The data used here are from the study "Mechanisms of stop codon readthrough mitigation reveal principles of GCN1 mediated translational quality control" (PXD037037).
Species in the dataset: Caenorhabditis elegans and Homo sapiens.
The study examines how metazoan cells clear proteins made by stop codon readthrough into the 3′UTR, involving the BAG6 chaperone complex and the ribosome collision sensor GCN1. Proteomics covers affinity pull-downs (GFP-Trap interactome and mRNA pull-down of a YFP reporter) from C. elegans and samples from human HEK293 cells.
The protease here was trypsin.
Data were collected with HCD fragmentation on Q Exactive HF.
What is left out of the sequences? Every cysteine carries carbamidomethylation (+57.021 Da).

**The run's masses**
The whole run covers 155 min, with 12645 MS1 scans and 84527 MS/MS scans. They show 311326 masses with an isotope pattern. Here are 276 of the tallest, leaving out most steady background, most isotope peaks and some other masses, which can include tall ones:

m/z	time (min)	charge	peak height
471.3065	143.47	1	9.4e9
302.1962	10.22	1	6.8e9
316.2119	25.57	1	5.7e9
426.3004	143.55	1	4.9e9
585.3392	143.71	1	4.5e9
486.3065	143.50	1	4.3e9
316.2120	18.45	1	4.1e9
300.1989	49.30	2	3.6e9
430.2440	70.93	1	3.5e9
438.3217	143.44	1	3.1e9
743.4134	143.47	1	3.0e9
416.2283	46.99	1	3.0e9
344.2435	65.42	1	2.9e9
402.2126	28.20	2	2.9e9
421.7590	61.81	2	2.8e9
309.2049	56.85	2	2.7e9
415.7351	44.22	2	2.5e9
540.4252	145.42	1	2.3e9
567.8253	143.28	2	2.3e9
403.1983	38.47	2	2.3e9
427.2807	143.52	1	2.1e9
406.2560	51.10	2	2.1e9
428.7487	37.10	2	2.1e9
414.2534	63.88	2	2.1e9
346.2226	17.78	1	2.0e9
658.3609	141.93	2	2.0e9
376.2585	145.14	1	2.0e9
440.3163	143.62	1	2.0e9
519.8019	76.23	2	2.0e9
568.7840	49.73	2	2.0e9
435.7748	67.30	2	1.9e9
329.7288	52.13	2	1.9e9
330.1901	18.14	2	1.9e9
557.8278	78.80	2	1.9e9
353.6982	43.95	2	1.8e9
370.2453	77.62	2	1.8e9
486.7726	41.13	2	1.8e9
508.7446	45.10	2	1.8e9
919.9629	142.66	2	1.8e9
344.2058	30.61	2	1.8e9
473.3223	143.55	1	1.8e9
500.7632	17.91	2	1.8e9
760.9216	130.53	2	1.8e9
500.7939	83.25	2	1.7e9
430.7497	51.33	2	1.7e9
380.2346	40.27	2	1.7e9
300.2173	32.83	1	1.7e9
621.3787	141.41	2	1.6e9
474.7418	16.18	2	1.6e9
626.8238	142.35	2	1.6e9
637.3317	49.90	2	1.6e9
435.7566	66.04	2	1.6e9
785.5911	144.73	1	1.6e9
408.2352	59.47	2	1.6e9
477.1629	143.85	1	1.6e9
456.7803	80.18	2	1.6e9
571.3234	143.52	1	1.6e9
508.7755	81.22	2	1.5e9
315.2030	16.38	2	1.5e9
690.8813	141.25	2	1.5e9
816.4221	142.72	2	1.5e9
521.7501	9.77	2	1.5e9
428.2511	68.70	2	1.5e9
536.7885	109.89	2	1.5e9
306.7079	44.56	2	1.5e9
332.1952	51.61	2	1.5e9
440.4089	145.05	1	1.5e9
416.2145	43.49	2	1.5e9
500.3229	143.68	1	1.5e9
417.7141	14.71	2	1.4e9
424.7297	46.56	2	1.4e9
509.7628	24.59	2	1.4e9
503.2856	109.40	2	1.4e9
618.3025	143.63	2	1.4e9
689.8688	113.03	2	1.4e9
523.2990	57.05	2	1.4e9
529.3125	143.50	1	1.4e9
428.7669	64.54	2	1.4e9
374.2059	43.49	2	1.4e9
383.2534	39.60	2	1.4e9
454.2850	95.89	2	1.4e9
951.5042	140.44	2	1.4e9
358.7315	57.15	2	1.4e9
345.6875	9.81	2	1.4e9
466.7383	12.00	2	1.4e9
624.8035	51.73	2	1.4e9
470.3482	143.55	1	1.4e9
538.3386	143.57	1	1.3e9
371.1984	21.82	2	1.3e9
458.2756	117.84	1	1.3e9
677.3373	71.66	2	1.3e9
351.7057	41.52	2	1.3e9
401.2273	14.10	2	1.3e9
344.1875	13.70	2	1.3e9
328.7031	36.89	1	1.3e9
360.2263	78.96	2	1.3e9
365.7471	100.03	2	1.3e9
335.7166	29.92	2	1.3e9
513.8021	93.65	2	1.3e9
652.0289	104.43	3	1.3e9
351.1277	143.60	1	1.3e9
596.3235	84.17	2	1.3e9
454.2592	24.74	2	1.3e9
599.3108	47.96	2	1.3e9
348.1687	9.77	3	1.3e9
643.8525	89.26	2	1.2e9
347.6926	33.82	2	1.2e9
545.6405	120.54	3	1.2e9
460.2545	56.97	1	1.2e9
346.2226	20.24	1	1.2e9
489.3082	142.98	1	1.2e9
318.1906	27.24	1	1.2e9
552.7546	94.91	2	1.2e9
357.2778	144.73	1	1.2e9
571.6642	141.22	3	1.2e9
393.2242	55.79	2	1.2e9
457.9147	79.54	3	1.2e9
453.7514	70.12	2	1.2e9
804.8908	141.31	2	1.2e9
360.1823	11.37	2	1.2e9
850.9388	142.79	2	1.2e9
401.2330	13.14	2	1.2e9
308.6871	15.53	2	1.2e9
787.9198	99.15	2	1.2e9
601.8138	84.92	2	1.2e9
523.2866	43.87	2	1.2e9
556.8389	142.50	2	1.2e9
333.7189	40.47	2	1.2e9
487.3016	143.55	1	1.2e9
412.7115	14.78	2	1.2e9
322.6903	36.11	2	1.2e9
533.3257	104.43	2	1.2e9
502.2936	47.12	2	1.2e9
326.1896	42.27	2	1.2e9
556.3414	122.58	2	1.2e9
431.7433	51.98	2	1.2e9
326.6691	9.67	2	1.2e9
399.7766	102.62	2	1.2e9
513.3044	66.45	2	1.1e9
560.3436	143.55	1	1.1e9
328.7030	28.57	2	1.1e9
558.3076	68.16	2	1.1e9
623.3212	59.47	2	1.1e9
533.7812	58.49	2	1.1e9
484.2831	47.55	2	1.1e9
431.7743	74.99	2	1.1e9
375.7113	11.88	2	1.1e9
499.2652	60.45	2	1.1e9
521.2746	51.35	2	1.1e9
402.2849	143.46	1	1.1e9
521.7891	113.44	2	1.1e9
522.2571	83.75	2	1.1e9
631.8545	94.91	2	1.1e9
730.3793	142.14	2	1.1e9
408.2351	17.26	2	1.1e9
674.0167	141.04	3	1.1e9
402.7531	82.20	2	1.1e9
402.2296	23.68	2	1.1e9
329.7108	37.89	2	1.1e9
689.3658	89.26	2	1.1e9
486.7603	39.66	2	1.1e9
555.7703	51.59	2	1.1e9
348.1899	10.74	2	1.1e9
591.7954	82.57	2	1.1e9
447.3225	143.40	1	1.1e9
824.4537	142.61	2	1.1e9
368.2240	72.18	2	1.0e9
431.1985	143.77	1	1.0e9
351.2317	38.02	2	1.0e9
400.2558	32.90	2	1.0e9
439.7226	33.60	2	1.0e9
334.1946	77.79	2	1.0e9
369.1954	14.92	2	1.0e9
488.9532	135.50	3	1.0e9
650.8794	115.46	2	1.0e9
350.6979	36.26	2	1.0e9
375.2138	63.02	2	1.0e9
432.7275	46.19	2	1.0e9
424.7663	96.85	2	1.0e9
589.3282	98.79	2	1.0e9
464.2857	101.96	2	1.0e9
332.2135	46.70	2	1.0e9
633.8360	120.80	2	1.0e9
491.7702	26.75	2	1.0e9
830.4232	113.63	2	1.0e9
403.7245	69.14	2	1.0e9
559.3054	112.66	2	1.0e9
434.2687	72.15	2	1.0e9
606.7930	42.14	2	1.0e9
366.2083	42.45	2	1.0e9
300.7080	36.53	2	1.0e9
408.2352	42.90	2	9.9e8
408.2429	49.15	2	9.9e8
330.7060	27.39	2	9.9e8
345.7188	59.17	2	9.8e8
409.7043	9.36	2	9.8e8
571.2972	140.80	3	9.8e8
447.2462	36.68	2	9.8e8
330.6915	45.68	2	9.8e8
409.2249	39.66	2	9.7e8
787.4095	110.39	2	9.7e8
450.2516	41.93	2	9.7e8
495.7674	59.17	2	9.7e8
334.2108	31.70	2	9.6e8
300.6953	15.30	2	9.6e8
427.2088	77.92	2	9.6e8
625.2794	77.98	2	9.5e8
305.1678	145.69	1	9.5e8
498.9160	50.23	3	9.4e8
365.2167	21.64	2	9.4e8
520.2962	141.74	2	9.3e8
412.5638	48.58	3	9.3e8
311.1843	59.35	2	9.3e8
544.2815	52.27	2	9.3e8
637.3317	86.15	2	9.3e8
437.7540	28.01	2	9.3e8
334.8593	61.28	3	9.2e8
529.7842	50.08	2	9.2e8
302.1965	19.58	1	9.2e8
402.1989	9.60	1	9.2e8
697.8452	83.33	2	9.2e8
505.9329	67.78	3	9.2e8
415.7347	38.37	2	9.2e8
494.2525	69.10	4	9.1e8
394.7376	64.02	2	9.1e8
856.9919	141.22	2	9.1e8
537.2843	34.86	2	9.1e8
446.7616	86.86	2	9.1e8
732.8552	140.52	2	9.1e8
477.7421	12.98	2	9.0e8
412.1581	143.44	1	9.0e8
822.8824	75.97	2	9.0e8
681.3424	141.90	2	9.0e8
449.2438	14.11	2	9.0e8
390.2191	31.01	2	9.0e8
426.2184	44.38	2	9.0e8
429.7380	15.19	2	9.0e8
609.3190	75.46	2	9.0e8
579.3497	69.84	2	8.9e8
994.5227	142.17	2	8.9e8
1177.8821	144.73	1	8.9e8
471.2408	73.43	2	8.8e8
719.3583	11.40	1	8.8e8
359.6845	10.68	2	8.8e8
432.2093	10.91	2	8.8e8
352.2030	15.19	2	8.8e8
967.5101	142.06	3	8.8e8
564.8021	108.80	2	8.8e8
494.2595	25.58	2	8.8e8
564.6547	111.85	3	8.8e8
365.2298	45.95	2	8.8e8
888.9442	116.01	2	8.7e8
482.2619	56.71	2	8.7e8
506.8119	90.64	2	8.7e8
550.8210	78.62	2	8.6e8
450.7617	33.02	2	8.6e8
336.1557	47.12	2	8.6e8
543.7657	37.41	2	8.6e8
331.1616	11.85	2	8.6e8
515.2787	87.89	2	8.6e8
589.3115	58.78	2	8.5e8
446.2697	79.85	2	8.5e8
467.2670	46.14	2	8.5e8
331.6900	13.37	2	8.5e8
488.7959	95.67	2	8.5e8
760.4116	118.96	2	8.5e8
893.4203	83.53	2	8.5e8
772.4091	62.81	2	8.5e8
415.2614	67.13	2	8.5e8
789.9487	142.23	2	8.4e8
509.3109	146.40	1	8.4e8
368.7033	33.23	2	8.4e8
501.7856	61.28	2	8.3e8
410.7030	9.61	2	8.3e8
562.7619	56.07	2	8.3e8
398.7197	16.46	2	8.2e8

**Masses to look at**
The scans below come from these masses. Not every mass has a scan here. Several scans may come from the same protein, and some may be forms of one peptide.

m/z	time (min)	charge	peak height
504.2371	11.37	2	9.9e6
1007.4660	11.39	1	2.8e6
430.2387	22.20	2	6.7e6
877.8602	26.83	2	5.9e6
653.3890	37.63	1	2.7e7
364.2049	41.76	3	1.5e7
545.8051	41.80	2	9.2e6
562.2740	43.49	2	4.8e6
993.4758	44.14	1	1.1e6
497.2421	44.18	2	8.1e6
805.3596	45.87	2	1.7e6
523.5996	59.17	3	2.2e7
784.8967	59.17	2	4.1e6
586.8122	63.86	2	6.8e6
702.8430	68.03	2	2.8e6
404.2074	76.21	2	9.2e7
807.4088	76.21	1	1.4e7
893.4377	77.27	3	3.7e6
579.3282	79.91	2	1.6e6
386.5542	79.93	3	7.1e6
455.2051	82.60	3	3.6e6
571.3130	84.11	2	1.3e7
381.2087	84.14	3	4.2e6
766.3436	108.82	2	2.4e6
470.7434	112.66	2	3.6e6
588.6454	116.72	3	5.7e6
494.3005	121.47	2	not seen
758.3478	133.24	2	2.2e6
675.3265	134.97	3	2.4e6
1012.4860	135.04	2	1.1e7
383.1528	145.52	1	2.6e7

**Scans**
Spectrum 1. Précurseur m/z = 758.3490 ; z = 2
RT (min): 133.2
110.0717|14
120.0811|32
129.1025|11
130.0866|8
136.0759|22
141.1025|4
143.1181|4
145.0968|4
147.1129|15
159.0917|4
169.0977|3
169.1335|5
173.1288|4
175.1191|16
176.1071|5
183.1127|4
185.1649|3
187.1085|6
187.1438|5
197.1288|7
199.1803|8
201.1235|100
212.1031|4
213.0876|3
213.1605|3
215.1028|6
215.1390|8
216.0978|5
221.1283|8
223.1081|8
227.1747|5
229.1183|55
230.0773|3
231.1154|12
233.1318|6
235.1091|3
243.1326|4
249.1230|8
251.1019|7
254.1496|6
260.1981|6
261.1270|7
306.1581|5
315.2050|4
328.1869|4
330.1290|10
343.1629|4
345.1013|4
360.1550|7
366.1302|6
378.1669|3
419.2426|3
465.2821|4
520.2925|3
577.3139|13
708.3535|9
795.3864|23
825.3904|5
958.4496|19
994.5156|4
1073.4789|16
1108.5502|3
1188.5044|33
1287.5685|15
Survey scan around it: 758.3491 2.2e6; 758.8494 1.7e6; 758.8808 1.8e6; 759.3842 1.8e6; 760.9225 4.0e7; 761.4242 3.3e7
Assignments: 175.1191 (y1+ +R), 306.1581 (y2+ +M), 419.2426 (y3+ +L), 520.2925 (y4+ +T), 577.3139 (y5+ +G), 708.3535 (y6+ +M), 795.3864 (y7+ +S), 958.4496 (y8+ +Y), 1073.4789 (y9+ +D), 1188.5044 (y10+ +D), 1287.5685 (y11+ +V), 229.1183 (b2+ +DI), 328.1869 (b3+ +V), 201.1235 (a2+), 185.1649 (int. IV-CO), 187.1085 (int. VD-CO), 187.1438 (int. TL-CO), 197.1288 (int. TL-H2O), 213.1605 (int. IV), 215.1028 (int. VD), 215.1390 (int. TL), 223.1081 (int. YS-CO), 251.1019 (int. YS), 330.1290 (int. VDD), 366.1302 (int. DYS), 136.0759 (imm(Y))
Candidate: DIVDDYSMGTLMR
Confidence in the match: 99%
Other contenders: n/a
Source protein: Polysaccharide biosynthesis domain-containing protein (CELE_Y54E5A.5, Q9XWK2)

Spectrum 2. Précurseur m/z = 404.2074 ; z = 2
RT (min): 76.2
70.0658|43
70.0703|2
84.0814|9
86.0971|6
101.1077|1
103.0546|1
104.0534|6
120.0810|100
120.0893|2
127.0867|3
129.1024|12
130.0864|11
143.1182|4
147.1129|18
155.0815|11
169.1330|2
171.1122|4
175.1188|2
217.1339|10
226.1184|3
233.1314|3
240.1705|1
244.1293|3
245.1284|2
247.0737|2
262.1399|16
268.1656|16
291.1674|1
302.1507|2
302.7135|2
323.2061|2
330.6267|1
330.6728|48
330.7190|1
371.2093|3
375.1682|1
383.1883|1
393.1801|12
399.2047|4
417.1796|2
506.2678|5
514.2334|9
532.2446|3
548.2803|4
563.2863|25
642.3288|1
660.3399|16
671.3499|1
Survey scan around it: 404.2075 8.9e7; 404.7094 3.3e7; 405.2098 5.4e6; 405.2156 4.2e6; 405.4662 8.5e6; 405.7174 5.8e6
Assignments: 147.1129 (y1+ +K), 262.1399 (y2+ +D), 393.1801 (y3+ +M), 506.2678 (y4+ +L), 563.2863 (y5+ +G), 660.3399 (y6+ +P), 330.6728 (y6++), 245.1284 (b2+ +FP), 302.1507 (b3+ +G), 129.1024 (y1-H2O+), 130.0864 (y1-NH3+), 244.1293 (y2-H2O+), 375.1682 (y3-H2O+), 642.3288 (y6-H2O+), 217.1339 (a2+), 127.0867 (int. PG-CO), 143.1182 (int. GL-CO), 155.0815 (int. PG), 171.1122 (int. GL), 247.0737 (int. MD), 268.1656 (int. PGL), 399.2047 (int. PGLM), 417.1796 (int. GLMD), 514.2334 (int. PGLMD), 70.0658 (imm(P)), 84.0814 (imm(K-NH3)), 86.0971 (imm(L/I)), 101.1077 (imm(K)), 104.0534 (imm(M)), 120.0810 (imm(F))
Candidate: FPGLMDK
Confidence in the match: 99%
Other contenders: n/a
Source protein: NADH dehydrogenase [ubiquinone] 1 beta subcomplex subunit 6 (ndub-6, Q23597)

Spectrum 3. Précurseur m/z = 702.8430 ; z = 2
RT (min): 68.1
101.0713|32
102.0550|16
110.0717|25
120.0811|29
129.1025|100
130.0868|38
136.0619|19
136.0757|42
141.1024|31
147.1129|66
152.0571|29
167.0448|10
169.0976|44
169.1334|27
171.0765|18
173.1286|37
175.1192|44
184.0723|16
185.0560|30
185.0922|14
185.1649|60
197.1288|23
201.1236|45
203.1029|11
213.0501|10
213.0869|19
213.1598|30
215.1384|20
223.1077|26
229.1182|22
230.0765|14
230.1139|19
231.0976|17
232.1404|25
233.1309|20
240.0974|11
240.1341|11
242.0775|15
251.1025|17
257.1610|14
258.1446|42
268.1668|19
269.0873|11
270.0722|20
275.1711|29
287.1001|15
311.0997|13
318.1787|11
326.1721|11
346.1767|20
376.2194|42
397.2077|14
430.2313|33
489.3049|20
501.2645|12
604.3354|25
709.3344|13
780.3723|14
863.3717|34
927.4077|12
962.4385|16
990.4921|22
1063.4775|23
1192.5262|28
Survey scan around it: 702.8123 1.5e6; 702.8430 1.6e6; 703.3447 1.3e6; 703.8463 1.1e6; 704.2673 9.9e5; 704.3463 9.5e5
Assignments: 147.1129 (y1+ +K), 709.3344 (y7+), 780.3723 (y8+ +A), 927.4077 (y9+ +M[Oxidation]), 251.1025 (b2+ +YS), 129.1025 (y1-H2O+), 130.0868 (y1-NH3+), 346.1767 (b3-H2O+), 223.1077 (a2+), 136.0757 (imm(Y))
Candidate: YSIIM[Oxidation]ATGDTSTK isolated at M+1
Confidence in the match: 85%
Other contenders: n/a
Source protein: DOMON domain-containing protein (C13B4.1, A0A486WXC8)

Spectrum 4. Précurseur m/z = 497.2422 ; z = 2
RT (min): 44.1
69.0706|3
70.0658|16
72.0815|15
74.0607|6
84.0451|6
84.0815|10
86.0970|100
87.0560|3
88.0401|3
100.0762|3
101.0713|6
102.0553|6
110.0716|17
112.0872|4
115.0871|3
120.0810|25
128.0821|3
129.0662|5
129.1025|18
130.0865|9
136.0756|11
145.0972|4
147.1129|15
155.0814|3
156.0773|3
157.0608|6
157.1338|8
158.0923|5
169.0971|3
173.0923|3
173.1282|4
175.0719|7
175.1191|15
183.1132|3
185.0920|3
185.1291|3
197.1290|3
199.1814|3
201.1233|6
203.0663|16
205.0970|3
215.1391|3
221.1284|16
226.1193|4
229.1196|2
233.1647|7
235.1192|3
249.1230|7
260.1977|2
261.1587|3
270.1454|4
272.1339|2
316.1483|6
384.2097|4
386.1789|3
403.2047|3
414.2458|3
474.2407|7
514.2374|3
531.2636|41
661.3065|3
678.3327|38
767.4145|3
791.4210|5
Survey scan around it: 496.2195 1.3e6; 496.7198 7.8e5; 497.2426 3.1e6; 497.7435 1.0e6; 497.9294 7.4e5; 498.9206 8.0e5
Assignments: 175.1191 (y1+ +R), 403.2047 (y3+ +NN), 474.2407 (y4+ +A), 531.2636 (y5+ +G), 678.3327 (y6+ +F), 791.4210 (y7+ +I), 203.0663 (b2+ +SD), 316.1483 (b3+ +I), 158.0923 (y1-NH3+), 272.1339 (y2-NH3+), 386.1789 (y3-NH3+), 514.2374 (y5-NH3+), 661.3065 (y6-NH3+), 175.0719 (a2+), 101.0713 (int. GA-CO), 129.0662 (int. GA), 201.1233 (int. DI-CO), 205.0970 (int. FG), 229.1196 (int. DI), 233.1647 (int. IF-CO), 261.1587 (int. IF), 86.0970 (imm(L/I)), 87.0560 (imm(N)), 88.0401 (imm(D)), 112.0872 (imm(R-NH3)), 120.0810 (imm(F))
Candidate: SDIFGANNR
Confidence in the match: 99%
Other contenders: n/a
Source protein: 2-oxoacid dehydrogenase acyltransferase catalytic domain-containing protein (dlat-2, O45279)

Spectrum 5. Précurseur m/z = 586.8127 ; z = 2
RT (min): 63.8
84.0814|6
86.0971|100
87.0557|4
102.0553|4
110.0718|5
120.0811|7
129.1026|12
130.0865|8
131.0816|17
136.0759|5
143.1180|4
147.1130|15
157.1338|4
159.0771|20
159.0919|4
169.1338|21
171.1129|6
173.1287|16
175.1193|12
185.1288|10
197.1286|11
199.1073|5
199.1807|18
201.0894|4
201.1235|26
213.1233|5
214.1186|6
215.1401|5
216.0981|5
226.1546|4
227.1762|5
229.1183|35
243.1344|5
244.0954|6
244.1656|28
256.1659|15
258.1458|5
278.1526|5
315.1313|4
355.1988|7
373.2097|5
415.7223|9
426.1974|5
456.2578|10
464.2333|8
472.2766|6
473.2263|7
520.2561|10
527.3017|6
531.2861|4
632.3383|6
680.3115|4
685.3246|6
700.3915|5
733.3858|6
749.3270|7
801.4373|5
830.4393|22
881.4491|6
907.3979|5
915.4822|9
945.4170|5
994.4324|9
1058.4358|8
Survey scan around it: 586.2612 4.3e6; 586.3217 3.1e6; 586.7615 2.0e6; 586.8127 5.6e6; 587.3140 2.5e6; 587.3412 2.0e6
Assignments: 147.1130 (y1+ +K), 244.1656 (y2+ +P), 373.2097 (y3+ +E), 472.2766 (y4+ +V), 700.3915 (y6+ +LD), 801.4373 (y7+ +T), 915.4822 (y8+ +N), 159.0771 (b2+ +SA), 258.1458 (b3+ +V), 129.1026 (y1-H2O+), 130.0865 (y1-NH3+), 226.1546 (y2-H2O+), 355.1988 (y3-H2O+), 131.0816 (a2+), 84.0814 (imm(K-NH3)), 86.0971 (imm(L/I)), 87.0557 (imm(N)), 102.0553 (imm(E))
Candidate: SAVNTLDVEPK
Confidence in the match: 99%
Other contenders: n/a
Source protein: Prominin-like protein (CELE_M28.9, Q21571)

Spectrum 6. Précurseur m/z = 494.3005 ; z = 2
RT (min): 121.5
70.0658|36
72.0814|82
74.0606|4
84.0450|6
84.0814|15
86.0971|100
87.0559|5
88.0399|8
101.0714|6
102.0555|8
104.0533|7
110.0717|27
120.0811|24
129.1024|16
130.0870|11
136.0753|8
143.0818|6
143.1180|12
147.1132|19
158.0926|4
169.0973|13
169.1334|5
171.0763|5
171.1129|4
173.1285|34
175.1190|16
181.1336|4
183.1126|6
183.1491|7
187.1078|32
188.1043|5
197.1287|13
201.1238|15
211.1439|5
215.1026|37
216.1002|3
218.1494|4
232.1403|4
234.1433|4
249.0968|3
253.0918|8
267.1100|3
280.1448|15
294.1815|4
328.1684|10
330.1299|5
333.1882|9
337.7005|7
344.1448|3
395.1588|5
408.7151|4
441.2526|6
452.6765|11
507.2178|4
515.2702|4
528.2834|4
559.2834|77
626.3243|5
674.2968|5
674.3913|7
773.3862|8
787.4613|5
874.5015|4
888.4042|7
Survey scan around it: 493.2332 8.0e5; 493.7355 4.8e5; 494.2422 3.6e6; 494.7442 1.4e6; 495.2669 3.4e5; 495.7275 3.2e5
Assignments: 147.1132 (y1+ +K), 234.1433 (y2+ +S), 674.3913 (y6+), 337.7005 (y6++), 787.4613 (y7+ +L), 874.5015 (y8+ +S), 201.1238 (b2+ +LS), 129.1024 (y1-H2O+), 130.0870 (y1-NH3+), 183.1126 (b2-H2O+), 173.1285 (a2+), 328.1684 (int. PVM), 441.2526 (int. LPVM), 528.2834 (int. PVMIS), 70.0658 (imm(P)), 72.0814 (imm(V)), 84.0814 (imm(K-NH3)), 86.0971 (imm(L/I)), 104.0533 (imm(M))
Candidate: LSLPVMISK
Confidence in the match: 70%
Other contenders: n/a
Source protein: E3 ubiquitin-protein ligase listerin (Y54E10A.11, Q65XX2), if the peptide is right

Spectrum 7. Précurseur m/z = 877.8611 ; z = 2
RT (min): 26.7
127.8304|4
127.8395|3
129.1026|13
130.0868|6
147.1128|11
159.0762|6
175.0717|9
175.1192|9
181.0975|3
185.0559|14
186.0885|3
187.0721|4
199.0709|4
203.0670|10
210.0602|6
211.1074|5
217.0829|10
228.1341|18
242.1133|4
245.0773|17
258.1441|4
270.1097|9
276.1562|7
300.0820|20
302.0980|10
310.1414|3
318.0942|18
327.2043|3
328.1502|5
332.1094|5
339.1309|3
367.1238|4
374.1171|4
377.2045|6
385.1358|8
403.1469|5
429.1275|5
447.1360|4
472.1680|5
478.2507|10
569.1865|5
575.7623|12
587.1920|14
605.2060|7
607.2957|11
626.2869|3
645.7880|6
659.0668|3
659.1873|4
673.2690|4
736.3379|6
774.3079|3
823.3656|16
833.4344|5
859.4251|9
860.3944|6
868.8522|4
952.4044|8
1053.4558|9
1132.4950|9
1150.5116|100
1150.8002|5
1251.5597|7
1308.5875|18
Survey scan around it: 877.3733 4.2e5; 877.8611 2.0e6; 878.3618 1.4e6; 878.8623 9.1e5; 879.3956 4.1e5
Assignments: 147.1128 (y1+ +K), 276.1562 (y2+ +E), 377.2045 (y3+ +T), 478.2507 (y4+ +T), 607.2957 (y5+ +E), 736.3379 (y6+ +E), 823.3656 (y7+ +S), 952.4044 (y8+ +E), 1053.4558 (y9+ +T), 1150.5116 (y10+ +P), 575.7623 (y10++), 1251.5597 (y11+ +T), 626.2869 (y11++), 1308.5875 (y12+ +G), 203.0670 (b2+ +DS), 318.0942 (b3+ +D), 447.1360 (b4+ +E), 605.2060 (b6+ +GT), 129.1026 (y1-H2O+), 130.0868 (y1-NH3+), 258.1441 (y2-H2O+), 1132.4950 (y10-H2O+), 645.7880 (y12-H2O++), 185.0559 (b2-H2O+), 300.0820 (b3-H2O+), 429.1275 (b4-H2O+), 587.1920 (b6-H2O+), 175.0717 (a2+), 868.8522 (prec-H2O++), 159.0762 (int. GT), 187.0721 (int. EG), 199.0709 (int. ES-H2O), 217.0829 (int. ES), 245.0773 (int. DE), 302.0980 (int. DEG), 310.1414 (int. PTE-H2O), 328.1502 (int. PTE), 332.1094 (int. SDE), 403.1469 (int. DEGT), 673.2690 (int. PTESEE)
Candidate: DSDEGTPTESEETTEK
Confidence in the match: 99%
Other contenders: n/a
Source protein: K+/Cl-Cotransporter (kcc-1, S6FWN4)

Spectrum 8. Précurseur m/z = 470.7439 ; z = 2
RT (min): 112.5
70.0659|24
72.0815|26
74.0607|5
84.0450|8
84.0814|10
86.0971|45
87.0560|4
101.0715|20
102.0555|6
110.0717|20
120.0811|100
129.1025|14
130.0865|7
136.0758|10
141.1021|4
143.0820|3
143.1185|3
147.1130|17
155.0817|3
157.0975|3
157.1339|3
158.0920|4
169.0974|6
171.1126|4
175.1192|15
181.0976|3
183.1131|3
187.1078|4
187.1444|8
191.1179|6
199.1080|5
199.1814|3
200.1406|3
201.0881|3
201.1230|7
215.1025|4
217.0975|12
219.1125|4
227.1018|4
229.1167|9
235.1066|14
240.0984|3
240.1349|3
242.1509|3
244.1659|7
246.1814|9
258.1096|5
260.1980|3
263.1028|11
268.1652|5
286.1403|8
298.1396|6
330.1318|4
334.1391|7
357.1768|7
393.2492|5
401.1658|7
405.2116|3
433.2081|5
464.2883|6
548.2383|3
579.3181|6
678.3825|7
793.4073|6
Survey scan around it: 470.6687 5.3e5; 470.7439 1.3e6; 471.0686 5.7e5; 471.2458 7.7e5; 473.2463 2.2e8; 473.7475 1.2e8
Assignments: 147.1130 (y1+ +K), 246.1814 (y2+ +V), 393.2492 (y3+ +F), 464.2883 (y4+ +A), 579.3181 (y5+ +D), 678.3825 (y6+ +V), 793.4073 (y7+ +D), 263.1028 (b2+ +FD), 548.2383 (b5+ +VDA), 129.1025 (y1-H2O+), 130.0865 (y1-NH3+), 235.1066 (a2+), 286.1403 (int. VDA), 330.1318 (int. DVD), 334.1391 (int. DAF), 401.1658 (int. DVDA), 433.2081 (int. VDAF), 72.0815 (imm(V)), 84.0814 (imm(K-NH3)), 120.0811 (imm(F))
Candidate: FDVDAFVK
Confidence in the match: 99%
Other contenders: n/a
Source protein: Prominin-like protein (CELE_M28.9, Q21571)

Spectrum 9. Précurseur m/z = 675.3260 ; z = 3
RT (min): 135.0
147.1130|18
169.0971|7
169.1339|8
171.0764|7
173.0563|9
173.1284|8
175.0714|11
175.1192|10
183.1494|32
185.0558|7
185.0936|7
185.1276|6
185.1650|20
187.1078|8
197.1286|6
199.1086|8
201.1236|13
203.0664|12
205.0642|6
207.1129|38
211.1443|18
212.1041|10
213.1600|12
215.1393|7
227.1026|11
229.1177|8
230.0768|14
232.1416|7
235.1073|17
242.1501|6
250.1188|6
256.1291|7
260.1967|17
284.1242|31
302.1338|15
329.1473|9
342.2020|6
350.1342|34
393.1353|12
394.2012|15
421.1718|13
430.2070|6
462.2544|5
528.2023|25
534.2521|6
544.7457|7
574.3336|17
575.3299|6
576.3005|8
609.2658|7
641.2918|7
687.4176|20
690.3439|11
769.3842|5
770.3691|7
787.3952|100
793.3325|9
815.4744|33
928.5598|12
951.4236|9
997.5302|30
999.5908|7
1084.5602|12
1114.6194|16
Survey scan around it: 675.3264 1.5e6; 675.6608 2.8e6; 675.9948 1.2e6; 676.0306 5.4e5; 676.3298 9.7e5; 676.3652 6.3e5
Assignments: 147.1130 (y1+ +K), 260.1967 (y2+ +L), 462.2544 (y4+ +SD), 576.3005 (y5+ +N), 690.3439 (y6+ +N), 787.3952 (y7+ +P), 394.2012 (y7++), 997.5302 (y9+ +PL), 1084.5602 (y10+ +S), 203.0664 (b2+ +DS), 302.1338 (b3+ +V), 793.3325 (b7+), 769.3842 (y7-H2O+), 770.3691 (y7-NH3+), 185.0558 (b2-H2O+), 284.1242 (b3-H2O+), 175.0714 (a2+), 329.1473 (int. VDN), 528.2023 (int. PNNSD), 641.2918 (int. PNNSDL)
Candidate: DSVVDNYFSPLPNNSDLK
Confidence in the match: 99%
Other contenders: n/a
Source protein: 3-hydroxyisobutyryl-CoA hydrolase, mitochondrial (hach-1, Q19278)
Looks chimeric with: SFDALQLTQLGR/2 at m/z 674.87, with 175.1192 (y1+), 232.1416 (y2+), 235.1073 (b2+), 350.1342 (b3+), 421.1718 (b4+), 534.2521 (b5+), 574.3336 (y5+), 687.4176 (y6+), 815.4744 (y7+), 928.5598 (y8+), 999.5908 (y9+), 1114.6194 (y10+)

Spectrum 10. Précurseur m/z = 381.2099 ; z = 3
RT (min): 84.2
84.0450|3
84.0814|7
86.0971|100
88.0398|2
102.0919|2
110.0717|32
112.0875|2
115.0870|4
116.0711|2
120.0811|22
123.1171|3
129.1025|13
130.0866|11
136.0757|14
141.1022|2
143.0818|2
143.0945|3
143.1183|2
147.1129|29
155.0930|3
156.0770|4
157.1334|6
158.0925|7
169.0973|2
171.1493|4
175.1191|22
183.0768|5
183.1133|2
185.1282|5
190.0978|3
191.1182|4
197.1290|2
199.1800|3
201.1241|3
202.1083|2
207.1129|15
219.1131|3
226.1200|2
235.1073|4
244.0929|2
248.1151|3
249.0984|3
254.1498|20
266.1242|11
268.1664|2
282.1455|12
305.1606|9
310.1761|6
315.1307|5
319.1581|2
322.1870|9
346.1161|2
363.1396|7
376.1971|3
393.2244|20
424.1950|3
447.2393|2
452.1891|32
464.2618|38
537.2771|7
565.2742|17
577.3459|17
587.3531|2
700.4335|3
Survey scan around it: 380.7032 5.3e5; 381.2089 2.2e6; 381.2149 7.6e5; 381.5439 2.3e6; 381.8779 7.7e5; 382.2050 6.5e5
Assignments: 175.1191 (y1+ +R), 322.1870 (y2+ +F), 393.2244 (y3+ +A), 464.2618 (y4+ +A), 577.3459 (y5+ +L), 266.1242 (b2+ +HQ), 452.1891 (b4+ +DA), 565.2742 (b5+ +I), 158.0925 (y1-NH3+), 305.1606 (y2-NH3+), 376.1971 (y3-NH3+), 447.2393 (y4-NH3+), 248.1151 (b2-H2O+), 249.0984 (b2-NH3+), 363.1396 (b3-H2O+), 424.1950 (a4+), 537.2771 (a5+), 115.0870 (int. AA-CO), 143.0818 (int. AA), 157.1334 (int. AI-CO), 185.1282 (int. AI), 191.1182 (int. AF-CO), 219.1131 (int. AF), 244.0929 (int. QD), 315.1307 (int. QDA), 84.0450 (imm(Q-NH3)), 86.0971 (imm(L/I)), 88.0398 (imm(D)), 110.0717 (imm(H)), 112.0875 (imm(R-NH3)), 120.0811 (imm(F))
Candidate: HQDAILAAFR
Confidence in the match: 99%
Other contenders: n/a
Source protein: Polysaccharide biosynthesis domain-containing protein (CELE_Y54E5A.5, Q9XWK2)

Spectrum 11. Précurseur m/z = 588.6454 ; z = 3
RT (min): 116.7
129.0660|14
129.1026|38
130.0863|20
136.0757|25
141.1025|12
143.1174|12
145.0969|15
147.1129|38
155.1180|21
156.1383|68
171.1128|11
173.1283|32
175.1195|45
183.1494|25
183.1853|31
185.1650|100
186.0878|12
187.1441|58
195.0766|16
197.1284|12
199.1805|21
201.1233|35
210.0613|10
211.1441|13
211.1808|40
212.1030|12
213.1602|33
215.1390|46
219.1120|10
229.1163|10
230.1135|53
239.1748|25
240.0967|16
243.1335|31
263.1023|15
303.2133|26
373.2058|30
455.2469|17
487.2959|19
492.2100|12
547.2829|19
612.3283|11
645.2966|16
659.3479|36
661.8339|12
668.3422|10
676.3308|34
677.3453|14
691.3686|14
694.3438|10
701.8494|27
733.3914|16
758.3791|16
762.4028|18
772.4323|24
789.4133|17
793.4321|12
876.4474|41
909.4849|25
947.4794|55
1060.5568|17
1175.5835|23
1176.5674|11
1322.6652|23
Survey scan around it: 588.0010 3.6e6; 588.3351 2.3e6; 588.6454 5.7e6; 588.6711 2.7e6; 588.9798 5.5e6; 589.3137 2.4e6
Assignments: 147.1129 (y1+ +K), 303.2133 (y2+ +R), 547.2829 (y4+ +ED), 676.3308 (y5+ +E), 789.4133 (y6+ +L), 876.4474 (y7+ +S), 947.4794 (y8+ +A), 1060.5568 (y9+ +I), 1175.5835 (y10+ +D), 1322.6652 (y11+ +F), 661.8339 (y11++), 213.1602 (b2+ +VL), 129.1026 (y1-H2O+), 130.0863 (y1-NH3+), 185.1650 (a2+), 492.2100 (int. TQFD)
Candidate: VLTQFDIASLEEDRK
Confidence in the match: 99%
Other contenders: n/a
Source protein: Medium-chain acyl-CoA ligase ACSF2, mitochondrial (acs-1, Q9UAV8)

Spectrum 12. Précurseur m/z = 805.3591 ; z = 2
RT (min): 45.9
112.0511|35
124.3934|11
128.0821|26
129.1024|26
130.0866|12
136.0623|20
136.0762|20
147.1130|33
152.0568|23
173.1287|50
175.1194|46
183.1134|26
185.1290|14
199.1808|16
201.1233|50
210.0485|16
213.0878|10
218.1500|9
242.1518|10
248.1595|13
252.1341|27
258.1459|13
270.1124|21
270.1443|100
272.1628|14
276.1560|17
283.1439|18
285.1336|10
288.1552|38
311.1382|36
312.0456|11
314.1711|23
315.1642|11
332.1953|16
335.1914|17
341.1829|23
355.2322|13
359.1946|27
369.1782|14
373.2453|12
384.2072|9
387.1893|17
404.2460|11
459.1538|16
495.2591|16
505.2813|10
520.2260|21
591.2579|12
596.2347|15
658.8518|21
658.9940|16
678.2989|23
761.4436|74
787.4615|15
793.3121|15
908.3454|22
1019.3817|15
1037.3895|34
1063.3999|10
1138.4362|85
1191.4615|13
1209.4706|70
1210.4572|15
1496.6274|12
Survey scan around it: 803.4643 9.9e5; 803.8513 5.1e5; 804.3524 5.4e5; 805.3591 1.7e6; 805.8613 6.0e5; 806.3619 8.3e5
Assignments: 147.1130 (y1+ +K), 276.1560 (y2+ +E), 520.2260 (y4+ +DE), 591.2579 (y5+ +A), 678.2989 (y6+ +S), 793.3121 (y7+ +D), 908.3454 (y8+ +D), 1037.3895 (y9+ +E), 1138.4362 (y10+ +T), 1209.4706 (y11+ +A), 1496.6274 (y14+ +SSL), 201.1233 (b2+ +LS), 288.1552 (b3+ +S), 129.1024 (y1-H2O+), 130.0866 (y1-NH3+), 258.1459 (y2-H2O+), 387.1893 (y3-H2O+), 1019.3817 (y9-H2O+), 1191.4615 (y11-H2O+), 596.2347 (y11-H2O++), 183.1134 (b2-H2O+), 270.1443 (b3-H2O+), 173.1287 (a2+), 185.1290 (int. LA), 272.1628 (int. SLA), 359.1946 (int. SSLA)
Candidate: LSSLATEDDSADEEK
Confidence in the match: 99%
Other contenders: n/a
Source protein: RRM domain-containing protein (melo-1, Q9U202)

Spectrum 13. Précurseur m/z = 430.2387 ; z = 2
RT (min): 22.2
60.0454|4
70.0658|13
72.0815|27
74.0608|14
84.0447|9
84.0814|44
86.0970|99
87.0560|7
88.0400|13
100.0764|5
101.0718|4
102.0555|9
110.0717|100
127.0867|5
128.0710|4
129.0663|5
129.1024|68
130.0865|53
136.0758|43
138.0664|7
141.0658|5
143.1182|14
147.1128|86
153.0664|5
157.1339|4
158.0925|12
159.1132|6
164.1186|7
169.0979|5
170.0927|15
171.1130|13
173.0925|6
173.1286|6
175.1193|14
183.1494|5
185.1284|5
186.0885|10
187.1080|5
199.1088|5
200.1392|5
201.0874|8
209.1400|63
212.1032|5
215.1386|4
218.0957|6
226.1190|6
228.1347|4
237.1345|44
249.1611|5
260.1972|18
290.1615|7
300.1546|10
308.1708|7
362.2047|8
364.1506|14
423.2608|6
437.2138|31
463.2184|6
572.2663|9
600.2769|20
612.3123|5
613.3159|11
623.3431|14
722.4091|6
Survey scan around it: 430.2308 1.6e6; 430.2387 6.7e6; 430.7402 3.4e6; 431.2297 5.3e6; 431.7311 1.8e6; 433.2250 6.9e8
Assignments: 147.1128 (y1+ +K), 260.1972 (y2+ +I), 423.2608 (y3+ +Y), 623.3431 (y5+ +AE), 722.4091 (y6+ +V), 237.1345 (b2+ +HV), 308.1708 (b3+ +A), 437.2138 (b4+ +E), 600.2769 (b5+ +Y), 129.1024 (y1-H2O+), 130.0865 (y1-NH3+), 290.1615 (b3-H2O+), 209.1400 (a2+), 143.1182 (int. VA-CO), 171.1130 (int. VA), 173.0925 (int. AE-CO), 201.0874 (int. AE), 300.1546 (int. VAE), 364.1506 (int. AEY), 463.2184 (int. VAEY), 72.0815 (imm(V)), 84.0447 (imm(E-H2O)), 84.0814 (imm(K-NH3)), 86.0970 (imm(L/I)), 102.0555 (imm(E)), 110.0717 (imm(H)), 136.0758 (imm(Y))
Candidate: HVAEYIK
Confidence in the match: 99%
Other contenders: n/a
Source protein: alanine transaminase (C32F10.8, O01685)

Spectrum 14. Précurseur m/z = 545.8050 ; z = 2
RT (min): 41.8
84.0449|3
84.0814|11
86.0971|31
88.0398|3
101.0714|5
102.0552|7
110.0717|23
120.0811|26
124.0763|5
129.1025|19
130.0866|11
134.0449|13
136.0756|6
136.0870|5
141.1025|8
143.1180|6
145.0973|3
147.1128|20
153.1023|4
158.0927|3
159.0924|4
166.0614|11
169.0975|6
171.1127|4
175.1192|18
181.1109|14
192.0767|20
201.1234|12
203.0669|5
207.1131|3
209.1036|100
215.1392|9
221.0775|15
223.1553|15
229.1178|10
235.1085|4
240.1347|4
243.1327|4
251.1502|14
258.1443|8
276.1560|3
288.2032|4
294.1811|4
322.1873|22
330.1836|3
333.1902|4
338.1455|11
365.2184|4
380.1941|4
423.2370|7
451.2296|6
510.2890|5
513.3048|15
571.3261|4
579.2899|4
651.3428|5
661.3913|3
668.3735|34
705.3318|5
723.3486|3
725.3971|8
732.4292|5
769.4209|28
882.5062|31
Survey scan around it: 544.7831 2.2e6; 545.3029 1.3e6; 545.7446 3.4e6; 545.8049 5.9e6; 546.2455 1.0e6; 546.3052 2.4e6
Assignments: 175.1192 (y1+ +R), 571.3261 (y5+), 668.3735 (y6+ +P), 769.4209 (y7+ +T), 882.5062 (y8+ +I), 510.2890 (y9++ +H), 209.1036 (b2+ +AH), 322.1873 (b3+ +I), 423.2370 (b4+ +T), 158.0927 (y1-NH3+), 651.3428 (y6-NH3+), 181.1109 (a2+), 215.1392 (int. IT), 223.1553 (int. HI-CO), 243.1327 (int. LE), 251.1502 (int. HI), 365.2184 (int. PGPL), 84.0449 (imm(E-H2O)), 86.0971 (imm(L/I)), 102.0552 (imm(E)), 110.0717 (imm(H))
Candidate: AHITPGPLER
Confidence in the match: 99%
Other contenders: n/a
Source protein: K+/Cl-Cotransporter (kcc-1, S6FWN4)

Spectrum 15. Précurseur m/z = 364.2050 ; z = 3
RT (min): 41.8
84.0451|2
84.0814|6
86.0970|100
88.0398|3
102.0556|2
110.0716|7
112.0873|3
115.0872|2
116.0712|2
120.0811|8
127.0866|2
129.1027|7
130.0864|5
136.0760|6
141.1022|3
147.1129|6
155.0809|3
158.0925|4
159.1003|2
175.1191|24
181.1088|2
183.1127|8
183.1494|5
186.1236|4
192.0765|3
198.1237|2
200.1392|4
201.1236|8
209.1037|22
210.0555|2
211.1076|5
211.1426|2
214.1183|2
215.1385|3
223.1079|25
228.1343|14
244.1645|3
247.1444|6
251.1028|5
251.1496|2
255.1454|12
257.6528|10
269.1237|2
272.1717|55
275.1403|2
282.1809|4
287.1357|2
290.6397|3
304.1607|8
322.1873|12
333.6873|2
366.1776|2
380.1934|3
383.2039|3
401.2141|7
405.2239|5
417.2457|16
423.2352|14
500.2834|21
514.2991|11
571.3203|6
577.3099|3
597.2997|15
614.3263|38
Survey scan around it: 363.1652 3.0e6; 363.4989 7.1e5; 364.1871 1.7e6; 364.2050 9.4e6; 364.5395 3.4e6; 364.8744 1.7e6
Same neutral mass as scan 14, at another charge and at about the same time. Recurring here: scan 14's b2+, b3+, b4+, y1+ and y5+.
Assignments: 175.1191 (y1+ +R), 304.1607 (y2+ +E), 417.2457 (y3+ +L), 514.2991 (y4+ +P), 257.6528 (y4++), 571.3203 (y5+ +G), 209.1037 (b2+ +AH), 322.1873 (b3+ +I), 423.2352 (b4+ +T), 577.3099 (b6+ +PG), 158.0925 (y1-NH3+), 287.1357 (y2-NH3+), 405.2239 (b4-H2O+), 181.1088 (a2+), 127.0866 (int. PG-CO), 155.0809 (int. PG), 183.1494 (int. PL-CO), 211.1426 (int. PL), 215.1385 (int. IT), 251.1496 (int. HI), 84.0451 (imm(E-H2O)), 86.0970 (imm(L/I)), 102.0556 (imm(E)), 110.0716 (imm(H)), 112.0873 (imm(R-NH3))
Candidate: AHITPGPLER
Confidence in the match: 99%
Other contenders: n/a
Source protein: K+/Cl-Cotransporter (kcc-1, S6FWN4)

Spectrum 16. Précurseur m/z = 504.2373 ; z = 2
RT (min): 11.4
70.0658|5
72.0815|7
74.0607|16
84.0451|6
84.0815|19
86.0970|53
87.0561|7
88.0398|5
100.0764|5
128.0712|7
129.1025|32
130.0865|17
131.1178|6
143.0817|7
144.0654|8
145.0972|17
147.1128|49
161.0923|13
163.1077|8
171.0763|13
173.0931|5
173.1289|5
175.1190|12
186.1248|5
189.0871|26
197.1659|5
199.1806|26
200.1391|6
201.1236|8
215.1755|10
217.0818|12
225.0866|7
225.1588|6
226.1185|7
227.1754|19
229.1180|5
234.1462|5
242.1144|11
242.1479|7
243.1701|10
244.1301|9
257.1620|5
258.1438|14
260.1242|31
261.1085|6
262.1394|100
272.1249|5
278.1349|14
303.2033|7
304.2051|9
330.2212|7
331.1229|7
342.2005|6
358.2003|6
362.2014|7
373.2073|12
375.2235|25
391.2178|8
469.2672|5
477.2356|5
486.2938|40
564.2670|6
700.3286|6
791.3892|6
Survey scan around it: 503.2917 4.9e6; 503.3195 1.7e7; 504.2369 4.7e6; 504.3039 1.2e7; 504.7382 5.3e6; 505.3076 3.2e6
Assignments: 147.1128 (y1+ +K), 234.1462 (y2+ +S), 362.2014 (y3+ +Q), 477.2356 (y4+ +D), 564.2670 (y5+ +S), 791.3892 (y7+ +NL), 217.0818 (b2+ +SE), 331.1229 (b3+ +N), 129.1025 (y1-H2O+), 130.0865 (y1-NH3+), 189.0871 (a2+), 84.0451 (imm(E-H2O)), 84.0815 (imm(K-NH3)), 86.0970 (imm(L/I)), 87.0561 (imm(N)), 88.0398 (imm(D))
Candidate: SENLSDQSK
Confidence in the match: 99%
Other contenders: n/a
Source protein: YKT6 (Yeast v-SNARE) homolog (ykt-6, Q9TXZ9)

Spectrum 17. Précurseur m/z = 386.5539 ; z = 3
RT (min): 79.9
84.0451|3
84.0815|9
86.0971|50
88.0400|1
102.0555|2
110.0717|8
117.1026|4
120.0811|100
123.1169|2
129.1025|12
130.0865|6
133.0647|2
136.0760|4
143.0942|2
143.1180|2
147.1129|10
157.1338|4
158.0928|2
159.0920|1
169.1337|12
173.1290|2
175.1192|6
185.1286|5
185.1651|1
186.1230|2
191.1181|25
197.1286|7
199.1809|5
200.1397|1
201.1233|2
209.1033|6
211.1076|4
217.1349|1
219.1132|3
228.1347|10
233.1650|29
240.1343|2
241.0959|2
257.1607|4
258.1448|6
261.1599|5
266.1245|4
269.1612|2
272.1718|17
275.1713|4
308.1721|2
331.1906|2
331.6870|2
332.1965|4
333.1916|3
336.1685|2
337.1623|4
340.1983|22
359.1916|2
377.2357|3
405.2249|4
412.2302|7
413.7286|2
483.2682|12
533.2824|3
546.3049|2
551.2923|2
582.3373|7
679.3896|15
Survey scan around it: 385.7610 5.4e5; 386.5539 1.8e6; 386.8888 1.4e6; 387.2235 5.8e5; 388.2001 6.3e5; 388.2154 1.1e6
Assignments: 147.1129 (y1+ +K), 275.1713 (y2+ +Q), 412.2302 (y3+ +H), 483.2682 (y4+ +A), 582.3373 (y5+ +V), 679.3896 (y6+ +P), 340.1983 (y6++), 413.7286 (y7++ +F), 261.1599 (b2+ +FI), 332.1965 (b3+ +A), 129.1025 (y1-H2O+), 130.0865 (y1-NH3+), 257.1607 (y2-H2O+), 258.1448 (y2-NH3+), 331.6870 (y6-NH3++), 233.1650 (a2+), 157.1338 (int. IA-CO), 169.1337 (int. PV-CO), 185.1286 (int. IA), 191.1181 (int. AF-CO), 197.1286 (int. PV), 209.1033 (int. AH), 219.1132 (int. AF), 266.1245 (int. HQ), 308.1721 (int. VAH), 337.1623 (int. AHQ), 405.2249 (int. PVAH), 533.2824 (int. PVAHQ), 84.0451 (imm(Q-NH3)), 84.0815 (imm(K-NH3)), 86.0971 (imm(L/I)), 110.0717 (imm(H)), 120.0811 (imm(F))
Candidate: FIAFPVAHQK
Confidence in the match: 99%
Other contenders: n/a
Source protein: Dihydroxyacetone phosphate acyltransferase (acl-7, G5EFP8)

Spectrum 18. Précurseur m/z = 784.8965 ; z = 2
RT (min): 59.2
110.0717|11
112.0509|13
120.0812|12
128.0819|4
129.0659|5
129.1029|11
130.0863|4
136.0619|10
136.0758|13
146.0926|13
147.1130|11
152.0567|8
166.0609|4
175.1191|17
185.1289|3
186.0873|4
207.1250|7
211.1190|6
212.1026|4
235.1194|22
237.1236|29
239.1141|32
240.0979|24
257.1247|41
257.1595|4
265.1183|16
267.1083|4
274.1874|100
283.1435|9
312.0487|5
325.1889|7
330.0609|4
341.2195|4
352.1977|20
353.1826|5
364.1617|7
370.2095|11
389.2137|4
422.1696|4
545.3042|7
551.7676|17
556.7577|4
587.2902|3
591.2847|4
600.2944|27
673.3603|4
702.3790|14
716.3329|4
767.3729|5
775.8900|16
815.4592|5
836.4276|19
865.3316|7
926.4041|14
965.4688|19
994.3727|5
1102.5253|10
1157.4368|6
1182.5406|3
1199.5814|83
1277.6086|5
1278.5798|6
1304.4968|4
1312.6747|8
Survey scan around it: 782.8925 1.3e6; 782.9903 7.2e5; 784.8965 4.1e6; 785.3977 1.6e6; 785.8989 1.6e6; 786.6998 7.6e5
Assignments: 175.1191 (y1+ +R), 274.1874 (y2+ +V), 389.2137 (y3+ +D), 545.3042 (y5+ +GV), 673.3603 (y6+ +Q), 836.4276 (y7+ +Y), 965.4688 (y8+ +E), 1102.5253 (y9+ +H), 551.7676 (y9++), 1199.5814 (y10+ +P), 600.2944 (y10++), 1312.6747 (y11+ +I), 257.1247 (b2+ +QQ), 370.2095 (b3+ +I), 257.1595 (y2-NH3+), 591.2847 (y10-H2O++), 239.1141 (b2-H2O+), 240.0979 (b2-NH3+), 352.1977 (b3-H2O+), 353.1826 (b3-NH3+), 587.2902 (b5-NH3+), 716.3329 (b6-NH3+), 1278.5798 (b11-NH3+), 775.8900 (prec-H2O++), 186.0873 (int. QG), 207.1250 (int. PH-CO), 235.1194 (int. PH), 267.1083 (int. HE), 364.1617 (int. PHE), 110.0717 (imm(H)), 136.0758 (imm(Y))
Candidate: QQIPHEYQGVDVR
Confidence in the match: 99%
Other contenders: n/a
Source protein: 2-oxoacid dehydrogenase acyltransferase catalytic domain-containing protein (dlat-2, O45279)

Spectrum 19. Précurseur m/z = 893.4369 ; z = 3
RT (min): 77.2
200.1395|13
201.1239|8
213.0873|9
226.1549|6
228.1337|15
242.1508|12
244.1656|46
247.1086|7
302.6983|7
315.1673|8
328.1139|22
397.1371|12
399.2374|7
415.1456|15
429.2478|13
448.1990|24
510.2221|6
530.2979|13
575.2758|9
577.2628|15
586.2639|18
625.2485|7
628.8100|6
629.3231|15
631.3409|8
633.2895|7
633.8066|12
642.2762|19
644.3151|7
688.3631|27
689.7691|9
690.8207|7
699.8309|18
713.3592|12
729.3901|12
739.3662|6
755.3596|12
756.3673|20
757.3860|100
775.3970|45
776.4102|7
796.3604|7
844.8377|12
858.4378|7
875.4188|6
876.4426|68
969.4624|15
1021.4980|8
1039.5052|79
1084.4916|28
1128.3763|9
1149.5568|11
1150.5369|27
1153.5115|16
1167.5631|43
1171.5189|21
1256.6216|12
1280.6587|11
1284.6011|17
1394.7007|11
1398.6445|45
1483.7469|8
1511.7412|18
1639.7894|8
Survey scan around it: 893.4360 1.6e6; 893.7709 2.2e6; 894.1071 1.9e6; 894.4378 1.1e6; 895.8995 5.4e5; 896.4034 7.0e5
Assignments: 244.1656 (y2+ +PK), 429.2478 (y4+ +GQ), 530.2979 (y5+ +T), 631.3409 (y6+ +T), 688.3631 (y7+ +G), 775.3970 (y8+ +S), 876.4426 (y9+ +T), 1039.5052 (y10+ +Y), 1167.5631 (y11+ +Q), 1280.6587 (y12+ +I), 1394.7007 (y13+ +N), 399.2374 (b3+ +IER), 629.3231 (b5+ +ET), 315.1673 (b5++), 757.3860 (b6+ +Q), 969.4624 (b8+ +PD), 1084.4916 (b9+ +D), 1171.5189 (b10+ +S), 586.2639 (b10++), 1284.6011 (b11+ +L), 1398.6445 (b12+ +N), 699.8309 (b12++), 1511.7412 (b13+ +I), 756.3673 (b13++), 1639.7894 (b14+ +Q), 226.1549 (y2-H2O+), 858.4378 (y9-H2O+), 1021.4980 (y10-H2O+), 1149.5568 (y11-H2O+), 1150.5369 (y11-NH3+), 575.2758 (y11-H2O++), 739.3662 (b6-H2O+), 1153.5115 (b10-H2O+), 577.2628 (b10-H2O++), 633.8066 (b11-H2O++), 690.8207 (b12-H2O++), 729.3901 (a6+), 1483.7469 (a13+), 200.1395 (int. LN-CO), 201.1239 (int. SL), 213.0873 (int. PD), 228.1337 (int. LN), 242.1508 (int. IQ), 328.1139 (int. PDD), 415.1456 (int. PDDS), 642.2762 (int. PDDSLN)
Candidate: IERETQPDDSLNIQYTSGTTGQPK
Confidence in the match: 99%
Other contenders: n/a
Source protein: Medium-chain acyl-CoA ligase ACSF2, mitochondrial (acs-1, Q9UAV8)

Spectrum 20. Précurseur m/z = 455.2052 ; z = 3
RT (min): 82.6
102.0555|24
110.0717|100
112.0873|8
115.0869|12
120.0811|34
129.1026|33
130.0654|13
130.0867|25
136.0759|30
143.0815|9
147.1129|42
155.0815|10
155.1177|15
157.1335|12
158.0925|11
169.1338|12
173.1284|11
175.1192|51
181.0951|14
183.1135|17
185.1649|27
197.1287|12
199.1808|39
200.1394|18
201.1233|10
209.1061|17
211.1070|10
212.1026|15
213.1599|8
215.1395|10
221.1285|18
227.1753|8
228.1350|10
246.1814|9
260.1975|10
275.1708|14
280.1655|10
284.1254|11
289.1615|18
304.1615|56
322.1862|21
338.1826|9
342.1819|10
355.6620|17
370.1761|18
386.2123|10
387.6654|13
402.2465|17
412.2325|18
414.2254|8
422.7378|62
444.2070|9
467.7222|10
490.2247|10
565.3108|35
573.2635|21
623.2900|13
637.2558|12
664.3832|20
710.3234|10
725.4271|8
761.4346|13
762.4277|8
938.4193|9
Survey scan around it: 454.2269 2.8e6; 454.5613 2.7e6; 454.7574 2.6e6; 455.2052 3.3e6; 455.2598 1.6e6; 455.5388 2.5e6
Assignments: 175.1192 (y1+ +R), 304.1615 (y2+ +E), 490.2247 (y4+ +AD), 637.2558 (y5+ +M[Oxidation]), 387.6654 (y6++ +H), 444.2070 (y7++ +L), 158.0925 (y1-NH3+), 573.2635 (y5-CH4SO+), 710.3234 (y6-CH4SO+), 355.6620 (y6-CH4SO++), 102.0555 (imm(E)), 110.0717 (imm(H)), 112.0873 (imm(R-NH3))
Candidate: M[Oxidation]SLELHM[Oxidation]ADER
Confidence in the match: 99%
Other contenders: n/a
Source protein: NADH dehydrogenase [ubiquinone] 1 beta subcomplex subunit 6 (ndub-6, Q23597)

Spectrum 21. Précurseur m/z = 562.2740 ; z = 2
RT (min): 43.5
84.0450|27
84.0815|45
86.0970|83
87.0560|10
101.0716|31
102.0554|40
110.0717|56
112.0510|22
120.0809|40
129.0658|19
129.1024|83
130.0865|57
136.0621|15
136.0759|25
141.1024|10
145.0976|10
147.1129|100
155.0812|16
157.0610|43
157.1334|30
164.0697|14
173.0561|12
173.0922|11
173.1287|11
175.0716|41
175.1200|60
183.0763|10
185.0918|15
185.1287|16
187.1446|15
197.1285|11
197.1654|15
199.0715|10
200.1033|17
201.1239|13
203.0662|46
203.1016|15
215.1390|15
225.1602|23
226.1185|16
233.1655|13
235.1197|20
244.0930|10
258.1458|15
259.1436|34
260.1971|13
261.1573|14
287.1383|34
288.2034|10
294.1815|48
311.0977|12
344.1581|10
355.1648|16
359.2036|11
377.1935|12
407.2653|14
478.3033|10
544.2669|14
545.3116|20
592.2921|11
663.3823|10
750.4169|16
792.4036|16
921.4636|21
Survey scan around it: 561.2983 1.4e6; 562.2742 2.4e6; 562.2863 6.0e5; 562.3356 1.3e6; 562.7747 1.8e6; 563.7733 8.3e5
Assignments: 147.1129 (y1+ +K), 294.1815 (y2+ +F), 407.2653 (y3+ +I), 478.3033 (y4+ +A), 663.3823 (y6+ +NA), 750.4169 (y7+ +S), 203.0662 (b2+ +SD), 129.1024 (y1-H2O+), 130.0865 (y1-NH3+), 175.0716 (a2+), 344.1581 (int. SNAA), 84.0815 (imm(K-NH3)), 86.0970 (imm(L/I)), 87.0560 (imm(N)), 120.0809 (imm(F))
Candidate: SDGNSNAAIFK
Confidence in the match: 99%
Other contenders: n/a
Source protein: DOMON domain-containing protein (C13B4.1, A0A486WXC8)

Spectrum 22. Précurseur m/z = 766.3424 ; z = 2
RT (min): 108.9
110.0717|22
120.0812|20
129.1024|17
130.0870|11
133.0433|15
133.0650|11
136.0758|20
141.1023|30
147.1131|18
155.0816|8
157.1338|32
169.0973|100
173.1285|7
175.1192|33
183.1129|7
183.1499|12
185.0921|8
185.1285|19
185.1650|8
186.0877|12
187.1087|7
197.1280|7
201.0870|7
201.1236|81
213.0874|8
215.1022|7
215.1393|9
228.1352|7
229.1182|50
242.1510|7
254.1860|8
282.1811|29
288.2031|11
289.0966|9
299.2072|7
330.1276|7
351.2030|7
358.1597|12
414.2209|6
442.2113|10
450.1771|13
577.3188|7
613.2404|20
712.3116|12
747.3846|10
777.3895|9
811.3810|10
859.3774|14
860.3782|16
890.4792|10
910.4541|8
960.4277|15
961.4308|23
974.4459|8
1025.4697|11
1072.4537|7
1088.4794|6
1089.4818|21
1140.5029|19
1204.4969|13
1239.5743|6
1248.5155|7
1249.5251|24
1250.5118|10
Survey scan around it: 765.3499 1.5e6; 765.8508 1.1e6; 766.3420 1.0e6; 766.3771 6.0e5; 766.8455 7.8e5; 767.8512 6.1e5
Relative to scan 1, the neutral mass is about 15.99 Da heavier. Recurring here: scan 1's b2+, y1+ and y5+. Moved by the same mass: scan 1's y7+ to 811.3810, y8+ to 974.4459, y9+ to 1089.4818, y10+ to 1204.4969.
Assignments: 175.1192 (y1+ +R), 577.3188 (y5+), 811.3810 (y7+ +SM[Oxidation]), 974.4459 (y8+ +Y), 1089.4818 (y9+ +D), 1204.4969 (y10+ +D), 229.1182 (b2+ +DI), 747.3846 (y7-CH4SO+), 1025.4697 (y9-CH4SO+), 1072.4537 (y9-NH3+), 1140.5029 (y10-CH4SO+), 1239.5743 (y11-CH4SO+), 201.1236 (a2+), 330.1276 (int. VDD), 136.0758 (imm(Y))
Candidate: DIVDDYSM[Oxidation]GTLMR
Confidence in the match: 95%
Other contenders: DIVDDYSMGTLM[Oxidation]R (5%)
Localization is not certain.
Source protein: Polysaccharide biosynthesis domain-containing protein (CELE_Y54E5A.5, Q9XWK2)

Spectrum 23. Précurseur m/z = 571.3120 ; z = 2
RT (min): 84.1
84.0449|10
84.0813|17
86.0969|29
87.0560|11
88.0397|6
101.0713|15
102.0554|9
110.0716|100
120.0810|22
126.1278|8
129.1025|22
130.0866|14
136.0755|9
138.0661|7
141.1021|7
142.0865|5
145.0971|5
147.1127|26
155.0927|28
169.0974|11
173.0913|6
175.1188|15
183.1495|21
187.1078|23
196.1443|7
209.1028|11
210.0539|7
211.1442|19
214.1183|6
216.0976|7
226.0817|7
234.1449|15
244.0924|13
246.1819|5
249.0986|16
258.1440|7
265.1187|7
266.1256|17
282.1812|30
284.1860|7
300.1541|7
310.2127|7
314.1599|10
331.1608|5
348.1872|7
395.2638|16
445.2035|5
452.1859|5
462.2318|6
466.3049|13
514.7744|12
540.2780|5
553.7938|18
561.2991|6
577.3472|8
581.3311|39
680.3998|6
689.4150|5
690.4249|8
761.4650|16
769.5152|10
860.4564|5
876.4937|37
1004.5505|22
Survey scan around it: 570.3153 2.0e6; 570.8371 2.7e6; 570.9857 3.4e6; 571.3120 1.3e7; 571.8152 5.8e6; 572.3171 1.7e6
The same neutral mass as scan 10, in a different charge state and at about the same time. Shared peaks include scan 10's b2+, b4+, y1+ and y5+.
Assignments: 175.1188 (y1+ +R), 577.3472 (y5+), 690.4249 (y6+ +I), 761.4650 (y7+ +A), 876.4937 (y8+ +D), 1004.5505 (y9+ +Q), 266.1256 (b2+ +HQ), 452.1859 (b4+ +DA), 249.0986 (b2-NH3+), 300.1541 (int. DAI), 84.0449 (imm(Q-NH3)), 86.0969 (imm(L/I)), 88.0397 (imm(D)), 101.0713 (imm(Q)), 110.0716 (imm(H)), 120.0810 (imm(F))
Candidate: HQDAILAAFR
Confidence in the match: 99%
Other contenders: n/a
Source protein: Polysaccharide biosynthesis domain-containing protein (CELE_Y54E5A.5, Q9XWK2)

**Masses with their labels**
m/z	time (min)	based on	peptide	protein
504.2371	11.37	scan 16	SENLSDQSK	ykt-6
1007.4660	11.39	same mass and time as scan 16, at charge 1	SENLSDQSK	ykt-6
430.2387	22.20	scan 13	HVAEYIK	C32F10.8
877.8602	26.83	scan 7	DSDEGTPTESEETTEK	kcc-1
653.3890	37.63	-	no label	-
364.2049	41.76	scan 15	AHITPGPLER	kcc-1
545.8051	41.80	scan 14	AHITPGPLER	kcc-1
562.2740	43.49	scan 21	SDGNSNAAIFK	C13B4.1
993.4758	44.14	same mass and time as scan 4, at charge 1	SDIFGANNR	dlat-2
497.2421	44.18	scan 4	SDIFGANNR	dlat-2
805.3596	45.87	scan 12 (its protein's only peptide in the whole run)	LSSLATEDDSADEEK	melo-1 (rests on one peptide)
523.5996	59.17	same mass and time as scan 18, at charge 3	QQIPHEYQGVDVR	dlat-2
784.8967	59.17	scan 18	QQIPHEYQGVDVR	dlat-2
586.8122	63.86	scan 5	SAVNTLDVEPK	Prominin-like protein (Q21571)
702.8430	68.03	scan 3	YSIIM[Oxidation]ATGDTSTK isolated at M+1	C13B4.1
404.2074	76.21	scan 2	FPGLMDK	ndub-6
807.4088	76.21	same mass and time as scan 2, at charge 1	FPGLMDK	ndub-6
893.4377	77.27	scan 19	IERETQPDDSLNIQYTSGTTGQPK	acs-1
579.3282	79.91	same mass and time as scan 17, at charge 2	FIAFPVAHQK	acl-7
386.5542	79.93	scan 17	FIAFPVAHQK	acl-7
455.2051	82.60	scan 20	M[Oxidation]SLELHM[Oxidation]ADER	ndub-6
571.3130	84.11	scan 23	HQDAILAAFR	Polysaccharide biosynthesis domain-containing protein (Q9XWK2)
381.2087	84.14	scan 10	HQDAILAAFR	Polysaccharide biosynthesis domain-containing protein (Q9XWK2)
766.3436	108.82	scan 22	DIVDDYSM[Oxidation]GTLMR (site uncertain)	Polysaccharide biosynthesis domain-containing protein (Q9XWK2)
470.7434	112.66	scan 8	FDVDAFVK	Prominin-like protein (Q21571)
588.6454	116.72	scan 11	VLTQFDIASLEEDRK	acs-1
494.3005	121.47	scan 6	LSLPVMISK (uncertain)	Y54E10A.11, if the peptide is right
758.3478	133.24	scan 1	DIVDDYSMGTLMR	Polysaccharide biosynthesis domain-containing protein (Q9XWK2)
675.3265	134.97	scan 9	DSVVDNYFSPLPNNSDLK	hach-1
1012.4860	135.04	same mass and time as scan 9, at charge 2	DSVVDNYFSPLPNNSDLK	hach-1
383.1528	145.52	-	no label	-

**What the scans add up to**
- Scans 1, 10, 22 and 23: 2 peptides of Polysaccharide biosynthesis domain-containing protein (CELE_Y54E5A.5, Q9XWK2). These scans cover residues 48-57 and 91-103 of its 153 residues.
- Scans 2 and 20: 2 peptides of NADH dehydrogenase [ubiquinone] 1 beta subcomplex subunit 6 (ndub-6, Q23597). These scans cover residues 41-51 and 173-179 of its 210 residues.
- Scans 3 and 21: 2 peptides of DOMON domain-containing protein (C13B4.1, A0A486WXC8). These scans cover residues 519-531 and 704-714 of its 1025 residues.
- Scans 4 and 18: 2 peptides of 2-oxoacid dehydrogenase acyltransferase catalytic domain-containing protein (dlat-2, O45279). These scans cover residues 87-95 and 121-133 of its 337 residues.
- Scans 5 and 8: 2 peptides of Prominin-like protein (CELE_M28.9, Q21571). These scans cover residues 243-250 and 806-816 of its 817 residues.
- Scans 7, 14 and 15: 2 peptides of K+/Cl-Cotransporter (kcc-1, S6FWN4). These scans cover residues 163-172 and 1041-1056 of its 1156 residues.
- Scans 11 and 19: 2 peptides of Medium-chain acyl-CoA ligase ACSF2, mitochondrial (acs-1, Q9UAV8). These scans cover residues 11-25 and 246-269 of its 623 residues.